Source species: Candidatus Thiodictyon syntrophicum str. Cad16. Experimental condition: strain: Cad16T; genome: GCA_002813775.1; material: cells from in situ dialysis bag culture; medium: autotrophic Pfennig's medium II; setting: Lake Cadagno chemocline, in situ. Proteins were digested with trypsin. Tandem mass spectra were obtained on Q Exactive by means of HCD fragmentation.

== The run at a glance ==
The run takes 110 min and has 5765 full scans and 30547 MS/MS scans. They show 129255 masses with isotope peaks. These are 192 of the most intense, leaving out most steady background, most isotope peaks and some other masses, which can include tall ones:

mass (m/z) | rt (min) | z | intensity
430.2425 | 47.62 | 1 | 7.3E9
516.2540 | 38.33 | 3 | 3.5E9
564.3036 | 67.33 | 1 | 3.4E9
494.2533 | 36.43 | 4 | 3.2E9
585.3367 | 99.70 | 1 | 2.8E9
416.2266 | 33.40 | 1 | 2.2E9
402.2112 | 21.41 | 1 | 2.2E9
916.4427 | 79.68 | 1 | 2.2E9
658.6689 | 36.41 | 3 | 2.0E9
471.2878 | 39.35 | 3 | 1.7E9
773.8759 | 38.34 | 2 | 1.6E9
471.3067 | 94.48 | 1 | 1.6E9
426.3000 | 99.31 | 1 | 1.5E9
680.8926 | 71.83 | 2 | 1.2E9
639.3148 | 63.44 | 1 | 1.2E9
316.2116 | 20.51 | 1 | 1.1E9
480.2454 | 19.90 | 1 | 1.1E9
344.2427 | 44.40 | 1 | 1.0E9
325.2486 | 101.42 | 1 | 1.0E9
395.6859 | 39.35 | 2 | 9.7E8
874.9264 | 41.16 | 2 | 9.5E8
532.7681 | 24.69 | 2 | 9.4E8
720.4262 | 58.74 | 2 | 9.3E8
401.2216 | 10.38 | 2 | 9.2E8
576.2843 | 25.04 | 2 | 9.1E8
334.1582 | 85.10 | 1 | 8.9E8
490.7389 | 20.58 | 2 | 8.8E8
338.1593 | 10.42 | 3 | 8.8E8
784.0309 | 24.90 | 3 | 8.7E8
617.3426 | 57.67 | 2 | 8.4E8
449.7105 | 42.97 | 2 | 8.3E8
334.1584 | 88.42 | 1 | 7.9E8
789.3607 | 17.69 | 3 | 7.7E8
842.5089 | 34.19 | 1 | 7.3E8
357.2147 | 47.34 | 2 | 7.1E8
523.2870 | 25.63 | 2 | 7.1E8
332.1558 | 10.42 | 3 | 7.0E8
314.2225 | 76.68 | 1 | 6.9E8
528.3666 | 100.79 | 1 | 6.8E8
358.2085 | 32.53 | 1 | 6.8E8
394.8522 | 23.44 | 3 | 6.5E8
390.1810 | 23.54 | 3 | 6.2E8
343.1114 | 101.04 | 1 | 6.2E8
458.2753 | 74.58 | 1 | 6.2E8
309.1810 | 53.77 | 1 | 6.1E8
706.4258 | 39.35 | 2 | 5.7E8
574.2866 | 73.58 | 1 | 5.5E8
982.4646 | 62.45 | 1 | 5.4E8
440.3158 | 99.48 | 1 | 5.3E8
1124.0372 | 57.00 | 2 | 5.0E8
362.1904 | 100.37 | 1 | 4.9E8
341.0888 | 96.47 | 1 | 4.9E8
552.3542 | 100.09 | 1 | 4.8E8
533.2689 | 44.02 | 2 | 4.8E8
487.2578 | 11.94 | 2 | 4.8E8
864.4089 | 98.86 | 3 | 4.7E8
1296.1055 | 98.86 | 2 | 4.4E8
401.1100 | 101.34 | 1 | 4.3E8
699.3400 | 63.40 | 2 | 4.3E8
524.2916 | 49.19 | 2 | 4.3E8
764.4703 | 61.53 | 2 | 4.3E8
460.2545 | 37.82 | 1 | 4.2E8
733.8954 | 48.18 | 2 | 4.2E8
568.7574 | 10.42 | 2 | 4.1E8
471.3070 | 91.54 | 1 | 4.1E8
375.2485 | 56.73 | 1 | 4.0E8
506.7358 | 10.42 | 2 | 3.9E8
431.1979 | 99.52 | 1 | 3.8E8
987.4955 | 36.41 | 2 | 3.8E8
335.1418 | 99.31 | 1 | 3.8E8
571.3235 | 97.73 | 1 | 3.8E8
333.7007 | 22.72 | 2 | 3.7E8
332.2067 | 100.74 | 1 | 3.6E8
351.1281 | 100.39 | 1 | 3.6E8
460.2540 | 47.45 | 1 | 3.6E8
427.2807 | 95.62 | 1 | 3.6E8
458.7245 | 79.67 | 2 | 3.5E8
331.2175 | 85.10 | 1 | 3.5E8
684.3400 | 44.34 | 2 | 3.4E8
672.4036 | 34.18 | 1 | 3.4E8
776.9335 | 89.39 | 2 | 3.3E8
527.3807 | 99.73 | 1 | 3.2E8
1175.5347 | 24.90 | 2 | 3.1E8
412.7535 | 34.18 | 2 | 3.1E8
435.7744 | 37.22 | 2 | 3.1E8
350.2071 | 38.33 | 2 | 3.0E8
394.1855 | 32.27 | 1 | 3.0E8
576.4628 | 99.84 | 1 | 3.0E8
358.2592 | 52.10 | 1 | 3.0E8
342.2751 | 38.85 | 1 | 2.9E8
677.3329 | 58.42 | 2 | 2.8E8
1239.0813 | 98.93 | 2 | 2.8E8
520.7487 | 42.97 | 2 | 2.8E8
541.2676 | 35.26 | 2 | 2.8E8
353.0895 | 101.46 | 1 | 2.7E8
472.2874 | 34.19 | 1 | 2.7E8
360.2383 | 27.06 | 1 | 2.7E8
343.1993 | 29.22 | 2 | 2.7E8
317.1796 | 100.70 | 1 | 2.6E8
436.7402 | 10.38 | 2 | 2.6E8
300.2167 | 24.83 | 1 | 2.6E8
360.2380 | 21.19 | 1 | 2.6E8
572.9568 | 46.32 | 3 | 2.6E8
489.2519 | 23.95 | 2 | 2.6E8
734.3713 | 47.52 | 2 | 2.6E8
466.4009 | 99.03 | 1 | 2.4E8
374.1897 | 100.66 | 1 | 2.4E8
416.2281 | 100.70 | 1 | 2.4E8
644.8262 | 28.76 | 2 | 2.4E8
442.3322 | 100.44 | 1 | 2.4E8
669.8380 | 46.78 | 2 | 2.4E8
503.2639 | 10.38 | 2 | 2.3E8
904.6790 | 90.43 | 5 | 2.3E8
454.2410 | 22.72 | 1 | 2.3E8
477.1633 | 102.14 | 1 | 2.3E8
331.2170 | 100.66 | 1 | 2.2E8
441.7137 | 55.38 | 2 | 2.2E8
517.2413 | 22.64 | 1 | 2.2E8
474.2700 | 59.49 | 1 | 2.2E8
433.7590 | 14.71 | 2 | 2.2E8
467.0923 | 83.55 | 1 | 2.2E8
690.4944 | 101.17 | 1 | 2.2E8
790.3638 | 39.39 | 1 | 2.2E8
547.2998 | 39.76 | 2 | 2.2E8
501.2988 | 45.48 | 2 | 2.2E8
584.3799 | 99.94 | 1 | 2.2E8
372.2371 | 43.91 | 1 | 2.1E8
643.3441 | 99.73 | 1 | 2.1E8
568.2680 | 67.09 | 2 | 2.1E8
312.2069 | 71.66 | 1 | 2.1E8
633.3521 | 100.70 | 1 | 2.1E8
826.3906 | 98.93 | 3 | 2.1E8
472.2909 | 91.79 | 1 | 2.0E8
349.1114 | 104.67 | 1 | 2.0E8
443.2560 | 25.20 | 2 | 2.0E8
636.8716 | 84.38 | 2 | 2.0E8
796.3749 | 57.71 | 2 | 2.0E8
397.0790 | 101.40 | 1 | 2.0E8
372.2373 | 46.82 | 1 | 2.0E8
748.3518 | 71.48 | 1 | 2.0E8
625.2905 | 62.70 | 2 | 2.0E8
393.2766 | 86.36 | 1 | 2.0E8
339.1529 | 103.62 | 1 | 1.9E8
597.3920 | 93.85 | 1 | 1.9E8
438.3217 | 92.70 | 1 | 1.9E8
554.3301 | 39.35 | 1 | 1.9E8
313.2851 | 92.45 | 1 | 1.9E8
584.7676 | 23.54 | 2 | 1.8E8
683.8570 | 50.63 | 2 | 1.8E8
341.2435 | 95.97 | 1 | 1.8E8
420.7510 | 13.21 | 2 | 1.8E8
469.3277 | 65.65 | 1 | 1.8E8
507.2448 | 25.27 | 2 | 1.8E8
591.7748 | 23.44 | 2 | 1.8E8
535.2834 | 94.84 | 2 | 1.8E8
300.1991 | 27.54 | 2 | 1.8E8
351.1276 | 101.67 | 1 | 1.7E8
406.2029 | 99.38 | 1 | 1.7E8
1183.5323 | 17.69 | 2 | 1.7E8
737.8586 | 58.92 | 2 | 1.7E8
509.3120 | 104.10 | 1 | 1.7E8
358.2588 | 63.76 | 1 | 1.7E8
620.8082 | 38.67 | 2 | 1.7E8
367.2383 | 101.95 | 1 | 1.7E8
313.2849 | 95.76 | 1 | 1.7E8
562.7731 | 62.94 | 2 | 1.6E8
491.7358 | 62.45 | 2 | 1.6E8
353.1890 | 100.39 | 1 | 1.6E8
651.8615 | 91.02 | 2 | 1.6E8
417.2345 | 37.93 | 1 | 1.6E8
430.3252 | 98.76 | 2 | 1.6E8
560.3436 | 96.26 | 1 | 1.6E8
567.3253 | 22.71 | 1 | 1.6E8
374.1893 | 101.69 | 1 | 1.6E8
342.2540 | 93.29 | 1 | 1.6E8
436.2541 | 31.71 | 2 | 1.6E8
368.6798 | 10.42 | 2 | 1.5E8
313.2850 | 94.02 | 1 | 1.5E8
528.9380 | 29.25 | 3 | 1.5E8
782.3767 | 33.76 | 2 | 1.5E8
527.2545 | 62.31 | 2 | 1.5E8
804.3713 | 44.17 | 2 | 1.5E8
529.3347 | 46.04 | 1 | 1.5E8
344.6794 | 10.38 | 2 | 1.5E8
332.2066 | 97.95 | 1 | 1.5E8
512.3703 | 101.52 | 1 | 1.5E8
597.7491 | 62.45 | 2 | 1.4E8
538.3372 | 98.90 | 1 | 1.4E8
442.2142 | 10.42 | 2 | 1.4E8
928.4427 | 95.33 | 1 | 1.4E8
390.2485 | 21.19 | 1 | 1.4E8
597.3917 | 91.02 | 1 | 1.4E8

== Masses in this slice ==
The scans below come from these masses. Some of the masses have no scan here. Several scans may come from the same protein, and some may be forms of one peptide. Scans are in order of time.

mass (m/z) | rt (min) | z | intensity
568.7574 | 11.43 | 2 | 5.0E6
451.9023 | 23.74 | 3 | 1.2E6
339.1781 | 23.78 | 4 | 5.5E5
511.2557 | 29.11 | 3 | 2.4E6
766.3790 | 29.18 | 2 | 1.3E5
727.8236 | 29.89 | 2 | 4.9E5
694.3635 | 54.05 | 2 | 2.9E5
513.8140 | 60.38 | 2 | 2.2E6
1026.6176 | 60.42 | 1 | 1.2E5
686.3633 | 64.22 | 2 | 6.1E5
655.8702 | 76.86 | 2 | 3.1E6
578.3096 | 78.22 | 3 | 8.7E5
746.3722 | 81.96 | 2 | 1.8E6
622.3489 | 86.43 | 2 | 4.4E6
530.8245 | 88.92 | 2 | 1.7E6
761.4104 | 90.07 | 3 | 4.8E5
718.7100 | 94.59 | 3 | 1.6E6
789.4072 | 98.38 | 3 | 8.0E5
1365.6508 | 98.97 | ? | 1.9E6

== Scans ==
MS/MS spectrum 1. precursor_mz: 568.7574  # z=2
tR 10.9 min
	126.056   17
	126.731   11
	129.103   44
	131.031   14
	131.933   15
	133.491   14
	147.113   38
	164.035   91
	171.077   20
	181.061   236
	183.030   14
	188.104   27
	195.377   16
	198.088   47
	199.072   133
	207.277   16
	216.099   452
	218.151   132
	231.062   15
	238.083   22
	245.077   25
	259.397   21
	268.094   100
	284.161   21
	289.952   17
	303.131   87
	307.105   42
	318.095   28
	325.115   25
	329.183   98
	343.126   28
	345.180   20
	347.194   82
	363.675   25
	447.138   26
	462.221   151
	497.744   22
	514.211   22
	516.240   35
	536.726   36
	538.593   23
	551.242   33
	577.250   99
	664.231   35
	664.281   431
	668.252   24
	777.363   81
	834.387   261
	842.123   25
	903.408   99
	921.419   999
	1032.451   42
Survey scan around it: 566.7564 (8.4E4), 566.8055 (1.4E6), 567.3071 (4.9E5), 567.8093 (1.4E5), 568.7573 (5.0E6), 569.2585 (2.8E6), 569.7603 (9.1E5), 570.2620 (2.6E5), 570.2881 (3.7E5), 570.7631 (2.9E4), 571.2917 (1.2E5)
ID: SQSGLSDDEAK
ID confidence: high
Source protein: Light-harvesting protein (THSYN_31115, A0A2K8UIM8, Candidatus Thiodictyon)
Fragment ions: 921.419 y9; 216.099 b2; 664.281 y6; 834.387 y8; 462.221 y4; 199.072 b2-NH3; 218.151 y2; 903.408 y9-H2O; 577.250 y5; 329.183 y3-H2O; 303.131 b3; 347.194 y3; 777.363 y7; 198.088 b2-H2O; 129.103 y1-H2O; 1032.451 y10-NH3; 147.113 y1; 516.240 y10-H2O²⁺; 343.126 b4-NH3; 318.095 internal-SDD; 188.104 a2; 447.138 internal-SDDE; 245.077 internal-DE; 345.180 internal-SGLS; 231.062 internal-DD

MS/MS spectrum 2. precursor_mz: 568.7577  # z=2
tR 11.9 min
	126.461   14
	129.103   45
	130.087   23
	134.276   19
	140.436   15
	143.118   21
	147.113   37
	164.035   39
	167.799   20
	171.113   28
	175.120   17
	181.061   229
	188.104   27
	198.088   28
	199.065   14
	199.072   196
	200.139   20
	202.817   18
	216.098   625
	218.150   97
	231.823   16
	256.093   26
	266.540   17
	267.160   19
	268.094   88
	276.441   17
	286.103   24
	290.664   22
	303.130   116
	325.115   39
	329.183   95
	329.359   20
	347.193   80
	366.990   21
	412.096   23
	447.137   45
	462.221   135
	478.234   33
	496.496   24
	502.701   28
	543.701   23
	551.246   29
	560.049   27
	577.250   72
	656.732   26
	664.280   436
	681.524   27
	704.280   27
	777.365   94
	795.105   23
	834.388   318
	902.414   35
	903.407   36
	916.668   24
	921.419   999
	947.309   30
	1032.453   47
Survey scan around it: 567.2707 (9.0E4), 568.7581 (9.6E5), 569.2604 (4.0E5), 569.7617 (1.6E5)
Same precursor as scan 1. The peaks in common include that scan's y2, y3, y4, y5, y6, y7, y8 and y9.
ID: SQSGLSDDEAK
ID confidence: high
Source protein: Light-harvesting protein (THSYN_31115, A0A2K8UIM8, Candidatus Thiodictyon)
Fragment ions: 921.419 y9; 216.098 b2; 664.280 y6; 834.388 y8; 199.072 b2-NH3; 462.221 y4; 303.130 b3; 218.150 y2; 329.183 y3-H2O; 777.365 y7; 347.193 y3; 577.250 y5; 1032.453 y10-NH3; 129.103 y1-H2O; 447.137 internal-SDDE; 147.113 y1; 903.407 y9-H2O; 171.113 internal-GL; 198.088 b2-H2O; 188.104 a2; 286.103 b3-NH3; 130.087 y1-NH3; 143.118 internal-GL-CO; 200.139 y2-H2O

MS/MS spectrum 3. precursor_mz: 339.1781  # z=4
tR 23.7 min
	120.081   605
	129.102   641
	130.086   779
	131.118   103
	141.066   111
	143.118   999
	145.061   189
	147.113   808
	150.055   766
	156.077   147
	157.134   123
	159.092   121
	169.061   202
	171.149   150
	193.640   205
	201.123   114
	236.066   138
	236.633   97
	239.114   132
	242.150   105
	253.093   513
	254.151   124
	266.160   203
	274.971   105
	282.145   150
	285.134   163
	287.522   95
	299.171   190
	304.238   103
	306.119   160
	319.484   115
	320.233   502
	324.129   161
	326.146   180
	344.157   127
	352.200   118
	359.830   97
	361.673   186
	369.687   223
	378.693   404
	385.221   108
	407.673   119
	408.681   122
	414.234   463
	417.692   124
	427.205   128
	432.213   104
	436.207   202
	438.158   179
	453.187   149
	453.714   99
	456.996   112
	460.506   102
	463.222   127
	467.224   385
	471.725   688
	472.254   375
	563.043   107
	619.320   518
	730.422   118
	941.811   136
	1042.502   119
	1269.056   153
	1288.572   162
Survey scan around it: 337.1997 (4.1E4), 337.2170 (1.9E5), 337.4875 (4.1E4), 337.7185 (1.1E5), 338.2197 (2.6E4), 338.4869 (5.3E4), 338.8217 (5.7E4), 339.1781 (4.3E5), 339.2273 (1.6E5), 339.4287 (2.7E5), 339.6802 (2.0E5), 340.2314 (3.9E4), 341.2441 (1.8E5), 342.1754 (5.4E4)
ID: IQGLADHFSTHK
ID confidence: high
Source protein: Small ribosomal subunit protein uS15 (rpsO, A0A2K8U6G8, Candidatus Thiodictyon)
Fragment ions: 147.113 y1; 130.086 y1-NH3; 471.725 y8²⁺; 129.102 y1-H2O; 120.081 imm F; 619.320 y5; 378.693 y6²⁺; 472.254 y4; 369.687 y6-H2O²⁺; 266.160 y2-H2O; 436.207 y7²⁺; 299.171 b3; 326.146 internal-STH; 324.129 internal-ADH; 282.145 b3-NH3; 427.205 y7-H2O²⁺; 385.221 y3; 242.150 b2; 236.633 y4²⁺

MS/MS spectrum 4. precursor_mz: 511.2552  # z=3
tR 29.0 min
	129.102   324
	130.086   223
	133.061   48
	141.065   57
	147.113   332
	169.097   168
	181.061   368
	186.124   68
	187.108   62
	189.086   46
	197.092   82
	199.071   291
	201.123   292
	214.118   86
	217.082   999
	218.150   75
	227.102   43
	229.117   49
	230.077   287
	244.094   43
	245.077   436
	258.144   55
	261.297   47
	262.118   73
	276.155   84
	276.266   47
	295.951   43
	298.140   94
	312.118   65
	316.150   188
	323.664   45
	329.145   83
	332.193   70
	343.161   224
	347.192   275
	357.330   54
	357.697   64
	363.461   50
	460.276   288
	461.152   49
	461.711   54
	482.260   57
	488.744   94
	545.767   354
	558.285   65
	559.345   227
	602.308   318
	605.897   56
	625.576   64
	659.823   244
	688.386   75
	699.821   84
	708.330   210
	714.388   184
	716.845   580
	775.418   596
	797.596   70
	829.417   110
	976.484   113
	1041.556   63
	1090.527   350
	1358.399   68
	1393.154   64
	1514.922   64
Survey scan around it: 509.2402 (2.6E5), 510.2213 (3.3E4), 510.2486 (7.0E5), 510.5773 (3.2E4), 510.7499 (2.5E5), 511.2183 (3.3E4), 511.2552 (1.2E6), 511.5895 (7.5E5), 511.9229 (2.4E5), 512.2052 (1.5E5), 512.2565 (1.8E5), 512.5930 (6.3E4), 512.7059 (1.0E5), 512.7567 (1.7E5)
ID: VNDINFDRPENAK
ID confidence: high
Source protein: Transcription termination factor Rho (rho, A0A2K8U8D0, Candidatus Thiodictyon)
Fragment ions: 716.845 y12²⁺; 545.767 y9²⁺; 1090.527 y9; 147.113 y1; 129.102 y1-H2O; 602.308 y10²⁺; 201.123 y2-NH3; 659.823 y11²⁺; 343.161 internal-NDI; 130.086 y1-NH3; 708.330 y12-NH3²⁺; 714.388 y6; 976.484 y8; 829.417 y7; 488.744 y8²⁺; 214.118 b2; 329.145 b3; 197.092 b2-NH3; 218.150 y2; 332.193 y3; 186.124 a2; 312.118 b3-NH3; 558.285 y5; 357.697 y6²⁺

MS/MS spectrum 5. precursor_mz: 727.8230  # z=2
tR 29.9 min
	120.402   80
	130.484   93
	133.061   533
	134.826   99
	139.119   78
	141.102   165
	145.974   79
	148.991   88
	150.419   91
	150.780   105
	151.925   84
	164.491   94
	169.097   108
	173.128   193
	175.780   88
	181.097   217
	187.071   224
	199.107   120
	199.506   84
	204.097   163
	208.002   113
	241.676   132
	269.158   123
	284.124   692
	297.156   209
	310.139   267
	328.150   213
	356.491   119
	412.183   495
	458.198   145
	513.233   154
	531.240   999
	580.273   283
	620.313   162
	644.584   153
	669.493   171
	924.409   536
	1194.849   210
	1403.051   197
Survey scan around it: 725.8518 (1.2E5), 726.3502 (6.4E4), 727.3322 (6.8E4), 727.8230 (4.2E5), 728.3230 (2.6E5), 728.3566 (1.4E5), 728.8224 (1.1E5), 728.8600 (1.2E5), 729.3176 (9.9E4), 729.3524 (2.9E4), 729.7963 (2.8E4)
ID: PADPAGADQTPTEAN
ID confidence: fairly high
Source protein: Type VI secretion system-associated protein (THSYN_32545, A0A2K8UJA2, Candidatus Thiodictyon)
Fragment ions: 531.240 y5; 284.124 b3; 924.409 b10; 133.061 y1; 412.183 internal-PAGAD; 580.273 b7; 310.139 internal-PTE-H2O; 187.071 y2-NH3; 181.097 internal-TP-H2O; 328.150 internal-PTE; 297.156 internal-PAGA; 141.102 a2; 204.097 y2; 513.233 y5-H2O; 199.107 internal-TP; 169.097 b2

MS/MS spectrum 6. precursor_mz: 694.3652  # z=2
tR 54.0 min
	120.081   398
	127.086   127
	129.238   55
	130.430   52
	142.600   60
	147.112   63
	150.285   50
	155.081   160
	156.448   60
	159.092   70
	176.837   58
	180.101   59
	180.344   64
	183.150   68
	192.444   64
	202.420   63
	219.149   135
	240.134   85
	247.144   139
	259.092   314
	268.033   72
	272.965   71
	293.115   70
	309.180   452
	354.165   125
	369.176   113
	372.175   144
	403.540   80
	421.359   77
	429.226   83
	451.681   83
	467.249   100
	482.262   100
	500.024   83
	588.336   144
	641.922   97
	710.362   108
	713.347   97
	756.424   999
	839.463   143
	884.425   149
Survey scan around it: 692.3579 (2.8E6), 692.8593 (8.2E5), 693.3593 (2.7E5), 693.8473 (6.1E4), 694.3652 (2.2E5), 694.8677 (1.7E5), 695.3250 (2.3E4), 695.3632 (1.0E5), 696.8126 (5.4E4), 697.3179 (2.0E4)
ID: EELLM[Oxidation]PAAELQK
ID confidence: fairly high
Source protein: Transcription termination factor Rho (rho, A0A2K8U8D0, Candidatus Thiodictyon)
Fragment ions: 756.424 y7; 259.092 b2; 588.336 y5; 372.175 b3; 839.463 y8-CH4SO; 354.165 b3-H2O; 369.176 internal-PAAE; 467.249 b4-H2O; 482.262 internal-PAAEL; 240.134 internal-PAA; 147.112 y1

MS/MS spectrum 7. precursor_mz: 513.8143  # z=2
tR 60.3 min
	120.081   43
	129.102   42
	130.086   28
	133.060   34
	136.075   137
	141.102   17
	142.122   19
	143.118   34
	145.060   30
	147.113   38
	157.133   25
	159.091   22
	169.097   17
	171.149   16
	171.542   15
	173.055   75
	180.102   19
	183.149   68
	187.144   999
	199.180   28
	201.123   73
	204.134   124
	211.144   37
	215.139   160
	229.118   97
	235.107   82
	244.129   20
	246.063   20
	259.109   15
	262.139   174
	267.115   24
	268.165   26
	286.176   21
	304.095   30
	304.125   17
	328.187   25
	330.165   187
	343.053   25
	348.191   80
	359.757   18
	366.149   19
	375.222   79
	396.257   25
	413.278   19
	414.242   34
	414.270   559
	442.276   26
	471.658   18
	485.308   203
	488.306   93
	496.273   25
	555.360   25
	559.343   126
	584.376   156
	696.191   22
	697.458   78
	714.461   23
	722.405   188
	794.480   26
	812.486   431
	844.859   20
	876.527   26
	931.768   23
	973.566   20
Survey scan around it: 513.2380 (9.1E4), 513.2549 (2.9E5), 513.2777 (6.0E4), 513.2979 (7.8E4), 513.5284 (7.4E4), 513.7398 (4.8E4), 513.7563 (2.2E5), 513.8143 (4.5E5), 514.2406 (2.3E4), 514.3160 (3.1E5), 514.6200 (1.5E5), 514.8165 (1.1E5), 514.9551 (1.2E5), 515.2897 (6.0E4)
ID: TIDLVAPIGK
ID confidence: high
Source protein: Transcription termination factor Rho (rho, A0A2K8U8D0, Candidatus Thiodictyon)
Fragment ions: 187.144 a2; 414.270 y4; 812.486 y8; 485.308 y5; 330.165 b3; 215.139 b2; 584.376 y6; 204.134 y2; 229.118 internal-ID; 697.458 y7; 201.123 internal-ID-CO; 183.149 internal-PI-CO; 129.102 y1-H2O; 147.113 y1; 211.144 internal-PI; 130.086 y1-NH3; 268.165 internal-VAP; 794.480 y8-H2O; 328.187 internal-DLV; 396.257 y4-H2O; 141.102 internal-AP-CO; 169.097 internal-AP

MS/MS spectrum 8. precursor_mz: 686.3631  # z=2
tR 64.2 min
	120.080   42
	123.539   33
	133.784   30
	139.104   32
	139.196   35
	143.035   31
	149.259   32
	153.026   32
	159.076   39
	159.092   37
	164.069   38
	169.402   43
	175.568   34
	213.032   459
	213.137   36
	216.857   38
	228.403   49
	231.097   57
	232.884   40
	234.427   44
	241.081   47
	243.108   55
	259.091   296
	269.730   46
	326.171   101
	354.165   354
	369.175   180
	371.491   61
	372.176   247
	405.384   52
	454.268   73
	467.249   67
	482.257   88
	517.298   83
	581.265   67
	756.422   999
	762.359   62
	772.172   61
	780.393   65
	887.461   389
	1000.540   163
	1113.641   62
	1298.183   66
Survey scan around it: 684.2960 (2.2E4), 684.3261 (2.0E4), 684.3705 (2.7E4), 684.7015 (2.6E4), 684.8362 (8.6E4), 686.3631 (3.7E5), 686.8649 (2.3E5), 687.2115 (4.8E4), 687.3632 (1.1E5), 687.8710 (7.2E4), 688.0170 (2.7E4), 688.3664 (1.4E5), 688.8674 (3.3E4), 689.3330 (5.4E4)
Compared with scan 6, the neutral mass is about 16.00 Da lighter. The peaks in common include that scan's b2, b3 and y7.
ID: EELLMPAAELQK
ID confidence: fairly high
Source protein: Transcription termination factor Rho (rho, A0A2K8U8D0, Candidatus Thiodictyon)
Fragment ions: 756.422 y7; 887.461 y8; 354.165 b3-H2O; 259.091 b2; 372.176 b3; 369.175 internal-PAAE; 1000.540 y9; 482.257 internal-PAAEL; 517.298 y4; 467.249 b4-H2O; 231.097 a2; 241.081 b2-H2O

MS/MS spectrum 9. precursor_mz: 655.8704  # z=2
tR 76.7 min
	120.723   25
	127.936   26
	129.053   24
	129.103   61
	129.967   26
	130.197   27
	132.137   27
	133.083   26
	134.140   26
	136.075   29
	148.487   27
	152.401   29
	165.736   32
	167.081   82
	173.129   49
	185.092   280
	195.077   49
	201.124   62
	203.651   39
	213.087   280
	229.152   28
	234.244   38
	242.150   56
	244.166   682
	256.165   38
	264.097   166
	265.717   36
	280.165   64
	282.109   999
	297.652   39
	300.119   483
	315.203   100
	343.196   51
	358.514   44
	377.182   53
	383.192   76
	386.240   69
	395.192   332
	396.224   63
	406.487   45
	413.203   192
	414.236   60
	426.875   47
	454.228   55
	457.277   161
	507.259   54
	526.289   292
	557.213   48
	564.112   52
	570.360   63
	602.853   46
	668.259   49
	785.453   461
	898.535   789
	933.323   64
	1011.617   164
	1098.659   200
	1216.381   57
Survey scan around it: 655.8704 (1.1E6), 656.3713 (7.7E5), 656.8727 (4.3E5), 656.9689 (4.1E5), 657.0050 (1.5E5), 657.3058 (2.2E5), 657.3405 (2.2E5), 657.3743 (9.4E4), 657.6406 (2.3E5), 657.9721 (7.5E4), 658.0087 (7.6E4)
ID: DPSLLQSLAAAPK
ID confidence: high
Source protein: Type VI secretion system-associated protein (THSYN_32545, A0A2K8UJA2, Candidatus Thiodictyon)
Fragment ions: 282.109 b3-H2O; 898.535 y9; 244.166 y2; 300.119 b3; 785.453 y8; 395.192 b4-H2O; 526.289 b5; 185.092 a2; 213.087 b2; 1098.659 y11; 413.203 b4; 1011.617 y10; 457.277 y5; 315.203 y3; 386.240 y4; 570.360 y6; 201.124 internal-SL; 129.103 y1-H2O; 242.150 internal-LQ; 343.196 internal-SLAA; 195.077 b2-H2O; 173.129 internal-SL-CO; 256.165 internal-LAA

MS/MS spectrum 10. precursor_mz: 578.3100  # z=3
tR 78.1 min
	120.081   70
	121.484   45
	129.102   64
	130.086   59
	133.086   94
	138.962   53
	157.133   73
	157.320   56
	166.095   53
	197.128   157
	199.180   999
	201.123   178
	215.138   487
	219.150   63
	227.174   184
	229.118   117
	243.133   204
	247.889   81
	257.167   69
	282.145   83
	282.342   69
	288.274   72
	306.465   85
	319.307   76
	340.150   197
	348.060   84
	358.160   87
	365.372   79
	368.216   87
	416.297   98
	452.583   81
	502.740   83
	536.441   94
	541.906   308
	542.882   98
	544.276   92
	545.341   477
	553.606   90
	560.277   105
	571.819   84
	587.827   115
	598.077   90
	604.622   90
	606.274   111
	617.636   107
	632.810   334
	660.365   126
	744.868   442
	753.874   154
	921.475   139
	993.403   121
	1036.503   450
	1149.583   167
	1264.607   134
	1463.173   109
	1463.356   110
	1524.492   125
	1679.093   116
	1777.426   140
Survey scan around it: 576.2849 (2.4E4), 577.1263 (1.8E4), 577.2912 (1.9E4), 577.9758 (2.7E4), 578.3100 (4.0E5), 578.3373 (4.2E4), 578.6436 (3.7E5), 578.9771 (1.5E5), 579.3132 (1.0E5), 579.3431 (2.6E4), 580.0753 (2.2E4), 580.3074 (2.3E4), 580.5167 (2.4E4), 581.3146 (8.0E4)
ID: LLEIDIDNFDERLK
ID confidence: high
Source protein: Type VI secretion system-associated protein (THSYN_32545, A0A2K8UJA2, Candidatus Thiodictyon)
Fragment ions: 199.180 a2; 215.138 internal-LE-CO; 545.341 y4; 1036.503 y8; 744.868 y12-H2O²⁺; 632.810 y10²⁺; 243.133 internal-LE; 340.150 internal-EID-H2O; 227.174 b2; 201.123 internal-ID-CO; 1149.583 y9; 753.874 y12²⁺; 921.475 y7; 1264.607 y10; 660.365 y5; 229.118 internal-ID; 416.297 y3; 358.160 internal-EID; 120.081 imm F; 129.102 y1-H2O; 130.086 y1-NH3

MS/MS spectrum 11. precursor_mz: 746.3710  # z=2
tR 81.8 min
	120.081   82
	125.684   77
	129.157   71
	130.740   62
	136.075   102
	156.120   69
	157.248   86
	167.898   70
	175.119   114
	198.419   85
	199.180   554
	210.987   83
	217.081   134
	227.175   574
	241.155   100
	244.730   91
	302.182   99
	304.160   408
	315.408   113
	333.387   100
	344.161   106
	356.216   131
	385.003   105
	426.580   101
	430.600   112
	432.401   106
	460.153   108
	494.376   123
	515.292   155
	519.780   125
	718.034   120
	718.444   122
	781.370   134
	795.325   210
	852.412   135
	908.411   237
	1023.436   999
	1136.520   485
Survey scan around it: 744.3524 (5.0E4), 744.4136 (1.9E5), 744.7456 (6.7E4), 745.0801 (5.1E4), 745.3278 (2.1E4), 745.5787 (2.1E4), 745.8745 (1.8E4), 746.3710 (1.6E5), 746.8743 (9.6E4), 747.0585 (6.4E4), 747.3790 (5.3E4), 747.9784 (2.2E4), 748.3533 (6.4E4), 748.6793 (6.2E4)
Compared with scan 10, the neutral mass is about 241.18 Da lighter. Recurring here: scan 10's b2. Shifted by that mass: that scan's y3 to 175.119 (y1 here), y4 to 304.160 (y2 here), y8 to 795.325 (y6 here), y9 to 908.411 (y7 here), y10 to 1023.436 (y8 here).
ID: LLEIDIDNFDER
ID confidence: high
Source protein: Type VI secretion system-associated protein (THSYN_32545, A0A2K8UJA2, Candidatus Thiodictyon)
Fragment ions: 1023.436 y8; 227.175 b2; 199.180 a2; 1136.520 y9; 304.160 y2; 908.411 y7; 795.325 y6; 356.216 b3; 175.119 y1; 120.081 imm F

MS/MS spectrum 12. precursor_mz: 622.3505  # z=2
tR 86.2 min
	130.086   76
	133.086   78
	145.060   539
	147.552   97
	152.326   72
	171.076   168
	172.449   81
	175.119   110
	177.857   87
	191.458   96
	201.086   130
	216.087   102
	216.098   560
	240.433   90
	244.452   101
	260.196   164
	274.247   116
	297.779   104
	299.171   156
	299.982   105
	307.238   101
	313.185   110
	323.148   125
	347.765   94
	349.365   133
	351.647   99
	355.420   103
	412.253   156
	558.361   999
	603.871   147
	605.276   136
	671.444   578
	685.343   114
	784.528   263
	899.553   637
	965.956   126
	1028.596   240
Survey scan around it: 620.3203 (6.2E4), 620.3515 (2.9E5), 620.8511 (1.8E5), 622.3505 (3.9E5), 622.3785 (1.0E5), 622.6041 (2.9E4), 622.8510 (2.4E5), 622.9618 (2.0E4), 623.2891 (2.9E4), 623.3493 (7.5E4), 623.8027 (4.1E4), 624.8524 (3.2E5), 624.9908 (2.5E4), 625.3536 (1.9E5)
ID: SGAEDLIAQVLK
ID confidence: high
Source protein: Type VI secretion system-associated protein (THSYN_32545, A0A2K8UJA2, Candidatus Thiodictyon)
Fragment ions: 558.361 y5; 899.553 y8; 671.444 y6; 216.098 b3; 145.060 b2; 784.528 y7; 1028.596 y9; 260.196 y2; 299.171 internal-AQV; 412.253 internal-IAQV; 201.086 internal-AE; 313.185 internal-IAQ; 130.086 y1-NH3

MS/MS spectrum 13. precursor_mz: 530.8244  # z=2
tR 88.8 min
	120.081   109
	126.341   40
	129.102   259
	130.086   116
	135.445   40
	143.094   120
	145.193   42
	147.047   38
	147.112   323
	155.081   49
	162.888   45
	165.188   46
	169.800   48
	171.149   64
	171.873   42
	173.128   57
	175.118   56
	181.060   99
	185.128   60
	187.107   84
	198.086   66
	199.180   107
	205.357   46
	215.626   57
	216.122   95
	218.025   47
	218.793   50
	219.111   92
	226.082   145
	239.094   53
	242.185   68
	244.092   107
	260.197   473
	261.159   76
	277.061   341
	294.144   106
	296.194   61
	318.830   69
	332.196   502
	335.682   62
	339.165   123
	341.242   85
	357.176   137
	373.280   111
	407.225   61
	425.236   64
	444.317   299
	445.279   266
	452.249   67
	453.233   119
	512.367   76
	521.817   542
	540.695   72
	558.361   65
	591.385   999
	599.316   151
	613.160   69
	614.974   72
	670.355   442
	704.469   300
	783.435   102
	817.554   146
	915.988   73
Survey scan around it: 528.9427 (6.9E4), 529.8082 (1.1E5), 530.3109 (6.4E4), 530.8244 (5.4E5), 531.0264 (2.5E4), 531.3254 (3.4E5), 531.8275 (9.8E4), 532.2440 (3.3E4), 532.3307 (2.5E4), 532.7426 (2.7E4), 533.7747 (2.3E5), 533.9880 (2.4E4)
ID: QDLIFAILK
ID confidence: high
Source protein: Transcription termination factor Rho (rho, A0A2K8U8D0, Candidatus Thiodictyon)
Fragment ions: 591.385 y5; 521.817 prec-H2O²⁺; 332.196 internal-IFA; 260.197 y2; 670.355 b6-H2O; 147.112 y1; 704.469 y6; 444.317 y4; 445.279 internal-LIFA; 129.102 y1-H2O; 599.316 b5-H2O; 817.554 y7; 226.082 b2-H2O; 357.176 b3; 339.165 b3-H2O; 453.233 b4-NH3; 130.086 y1-NH3; 373.280 y3; 120.081 imm F; 244.092 b2; 783.435 b7-H2O; 219.111 internal-FA; 261.159 internal-IF; 242.185 y2-H2O; 452.249 b4-H2O; 296.194 y5²⁺; 185.128 internal-AI

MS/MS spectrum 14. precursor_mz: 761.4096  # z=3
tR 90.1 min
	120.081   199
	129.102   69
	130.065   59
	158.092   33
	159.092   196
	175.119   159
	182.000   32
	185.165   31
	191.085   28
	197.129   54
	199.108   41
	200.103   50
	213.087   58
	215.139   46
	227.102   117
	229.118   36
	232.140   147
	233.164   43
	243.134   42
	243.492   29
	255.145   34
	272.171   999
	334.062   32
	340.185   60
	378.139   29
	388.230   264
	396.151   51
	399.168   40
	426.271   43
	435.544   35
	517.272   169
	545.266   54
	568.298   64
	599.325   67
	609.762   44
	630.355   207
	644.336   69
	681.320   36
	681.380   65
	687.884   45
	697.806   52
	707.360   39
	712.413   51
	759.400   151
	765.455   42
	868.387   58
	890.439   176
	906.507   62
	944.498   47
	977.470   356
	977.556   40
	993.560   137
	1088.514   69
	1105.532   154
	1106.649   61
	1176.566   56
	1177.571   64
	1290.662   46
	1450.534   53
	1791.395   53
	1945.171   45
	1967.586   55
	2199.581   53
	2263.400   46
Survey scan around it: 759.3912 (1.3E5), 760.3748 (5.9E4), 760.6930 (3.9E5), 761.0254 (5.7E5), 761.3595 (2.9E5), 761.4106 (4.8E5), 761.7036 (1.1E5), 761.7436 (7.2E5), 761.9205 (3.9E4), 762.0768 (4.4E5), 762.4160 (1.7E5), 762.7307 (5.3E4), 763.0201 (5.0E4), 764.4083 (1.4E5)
ID: KTPVPELVELAQSMEIEGVGR
ID confidence: high
Source protein: Transcription termination factor Rho (rho, A0A2K8U8D0, Candidatus Thiodictyon)
Fragment ions: 977.470 y9; 388.230 y4; 630.355 y6; 890.439 y8; 517.272 y5; 175.119 y1; 1105.532 y10; 759.400 y7; 232.140 y2; 993.560 b9; 1088.514 y10-NH3; 681.380 internal-PELVEL; 568.298 internal-PELVE; 1177.571 y11 M+1; 1106.649 b10; 340.185 internal-PEL; 1176.566 y11; 687.884 b13-H2O²⁺; 426.271 b4; 765.455 b7; 158.092 y1-NH3

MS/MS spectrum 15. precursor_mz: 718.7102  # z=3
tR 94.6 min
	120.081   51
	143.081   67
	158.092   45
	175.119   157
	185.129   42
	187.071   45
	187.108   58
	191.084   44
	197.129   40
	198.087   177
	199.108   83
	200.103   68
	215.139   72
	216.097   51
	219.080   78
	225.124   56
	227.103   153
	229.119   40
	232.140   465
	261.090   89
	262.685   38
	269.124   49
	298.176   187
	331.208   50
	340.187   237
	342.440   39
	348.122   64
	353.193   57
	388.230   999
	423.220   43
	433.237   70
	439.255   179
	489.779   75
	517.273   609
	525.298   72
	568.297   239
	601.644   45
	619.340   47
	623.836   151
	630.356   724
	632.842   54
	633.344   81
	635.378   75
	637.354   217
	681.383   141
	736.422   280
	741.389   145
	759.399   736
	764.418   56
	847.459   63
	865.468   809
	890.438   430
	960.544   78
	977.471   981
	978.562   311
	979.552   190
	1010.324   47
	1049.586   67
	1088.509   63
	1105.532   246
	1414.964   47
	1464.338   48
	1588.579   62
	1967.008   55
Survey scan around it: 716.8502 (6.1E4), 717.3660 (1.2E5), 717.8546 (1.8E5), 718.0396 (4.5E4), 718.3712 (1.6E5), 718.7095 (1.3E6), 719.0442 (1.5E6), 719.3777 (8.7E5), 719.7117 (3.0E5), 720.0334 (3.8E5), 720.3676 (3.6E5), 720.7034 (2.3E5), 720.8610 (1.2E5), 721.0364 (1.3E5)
Against scan 14, this peptide measures about 128.10 Da lighter. Shared peaks include that scan's y2, y4, y5, y6, y7, y8, y9 and y10. Shifted by that mass: that scan's b4 to 298.176 (b3 here), b7 to 637.354 (b6 here), b9 to 865.468 (b8 here).
ID: TPVPELVELAQSMEIEGVGR
ID confidence: high
Source protein: Transcription termination factor Rho (rho, A0A2K8U8D0, Candidatus Thiodictyon)
Fragment ions: 388.230 y4; 977.471 y9; 865.468 b8; 759.399 y7; 630.356 y6; 517.273 y5; 232.140 y2; 890.438 y8; 736.422 b7; 1105.532 y10; 568.297 internal-PELVE; 340.187 internal-PEL; 637.354 b6; 298.176 b3; 439.255 internal-VPEL; 198.087 internal-QS-H2O; 175.119 y1; 227.103 internal-PE; 741.389 y7-H2O; 681.383 internal-PELVEL; 261.090 internal-ME; 199.108 b2; 219.080 internal-SM; 960.544 b9-H2O; 635.378 internal-PVPELV; 200.103 internal-AQ; 1049.586 b10; 348.122 internal-SME; 847.459 b8-H2O; 1088.509 y10-NH3; 216.097 internal-QS; 331.208 y3; 619.340 b6-H2O; 158.092 y1-NH3; 187.071 internal-EG; 191.084 internal-SM-CO; 423.220 internal-PVPE; 185.129 internal-LA; 197.129 internal-PV; 229.119 internal-VE

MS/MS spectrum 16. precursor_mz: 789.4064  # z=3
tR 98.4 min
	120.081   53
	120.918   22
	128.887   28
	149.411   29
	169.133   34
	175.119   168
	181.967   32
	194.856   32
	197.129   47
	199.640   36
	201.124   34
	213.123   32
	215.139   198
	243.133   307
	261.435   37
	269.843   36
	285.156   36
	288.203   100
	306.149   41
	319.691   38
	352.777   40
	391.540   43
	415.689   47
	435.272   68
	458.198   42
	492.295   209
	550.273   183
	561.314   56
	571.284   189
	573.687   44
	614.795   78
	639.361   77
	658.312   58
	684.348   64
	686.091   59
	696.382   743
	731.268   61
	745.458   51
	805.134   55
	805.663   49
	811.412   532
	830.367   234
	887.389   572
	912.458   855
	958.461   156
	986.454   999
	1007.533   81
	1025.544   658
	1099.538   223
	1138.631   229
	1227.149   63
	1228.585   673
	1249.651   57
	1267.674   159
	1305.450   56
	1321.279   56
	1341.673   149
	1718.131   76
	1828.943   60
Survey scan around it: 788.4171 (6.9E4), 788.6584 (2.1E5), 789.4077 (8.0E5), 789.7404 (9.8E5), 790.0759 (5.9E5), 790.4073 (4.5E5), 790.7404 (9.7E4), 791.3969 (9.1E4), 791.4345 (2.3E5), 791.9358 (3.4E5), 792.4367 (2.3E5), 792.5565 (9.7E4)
ID: RGEDISGDGVLEILTDGFGFLR
ID confidence: high
Source protein: Transcription termination factor Rho (rho, A0A2K8U8D0, Candidatus Thiodictyon)
Fragment ions: 986.454 b10; 912.458 y8; 696.382 y6; 1228.585 b12; 1025.544 y9; 887.389 b9; 811.412 y7; 243.133 internal-LE; 830.367 b8; 1138.631 y10; 1099.538 b11; 492.295 y4; 215.139 internal-LT; 571.284 b5; 550.273 b11²⁺; 175.119 y1; 1267.674 y11; 958.461 a10; 1341.673 b13; 288.203 y2; 1007.533 y9-H2O; 614.795 b12²⁺; 639.361 y5; 435.272 y3; 658.312 b6; 1249.651 y11-H2O; 120.081 imm F; 197.129 internal-LT-H2O; 415.689 b8²⁺; 458.198 b4; 201.124 internal-IS

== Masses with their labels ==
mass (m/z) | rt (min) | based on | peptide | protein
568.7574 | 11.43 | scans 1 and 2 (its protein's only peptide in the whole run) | SQSGLSDDEAK | Light-harvesting protein (A0A2K8UIM8) (rests on one peptide)
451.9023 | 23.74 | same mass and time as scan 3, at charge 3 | IQGLADHFSTHK | rpsO
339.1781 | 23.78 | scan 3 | IQGLADHFSTHK | rpsO
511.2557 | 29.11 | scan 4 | VNDINFDRPENAK | rho
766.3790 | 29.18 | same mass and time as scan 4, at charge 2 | VNDINFDRPENAK | rho
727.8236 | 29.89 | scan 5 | PADPAGADQTPTEAN | Type VI secretion system-associated protein (A0A2K8UJA2)
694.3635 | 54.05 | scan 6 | EELLM[Oxidation]PAAELQK | rho
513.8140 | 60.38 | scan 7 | TIDLVAPIGK | rho
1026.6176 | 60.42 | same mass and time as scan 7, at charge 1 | TIDLVAPIGK | rho
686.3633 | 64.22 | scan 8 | EELLMPAAELQK | rho
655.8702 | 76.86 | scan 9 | DPSLLQSLAAAPK | Type VI secretion system-associated protein (A0A2K8UJA2)
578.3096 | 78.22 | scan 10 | LLEIDIDNFDERLK | Type VI secretion system-associated protein (A0A2K8UJA2)
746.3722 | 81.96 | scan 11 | LLEIDIDNFDER | Type VI secretion system-associated protein (A0A2K8UJA2)
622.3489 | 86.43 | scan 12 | SGAEDLIAQVLK | Type VI secretion system-associated protein (A0A2K8UJA2)
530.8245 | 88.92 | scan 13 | QDLIFAILK | rho
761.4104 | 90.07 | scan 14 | KTPVPELVELAQSMEIEGVGR | rho
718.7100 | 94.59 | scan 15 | TPVPELVELAQSMEIEGVGR | rho
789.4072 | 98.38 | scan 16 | RGEDISGDGVLEILTDGFGFLR | rho
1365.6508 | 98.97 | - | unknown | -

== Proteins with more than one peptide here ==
- Scans 4, 6, 7, 8, 13, 14, 15 and 16: 7 peptides of Transcription termination factor Rho (rho, A0A2K8U8D0, Candidatus Thiodictyon). These scans cover residues 8-28, 32-40, 45-66, 116-128, 161-170 and 368-379 of its 418 residues.
- Scans 5, 9, 10, 11 and 12: 5 peptides of Type VI secretion system-associated protein (THSYN_32545, A0A2K8UJA2, Candidatus Thiodictyon). These scans cover residues 61-74 and 139-178 of its 178 residues.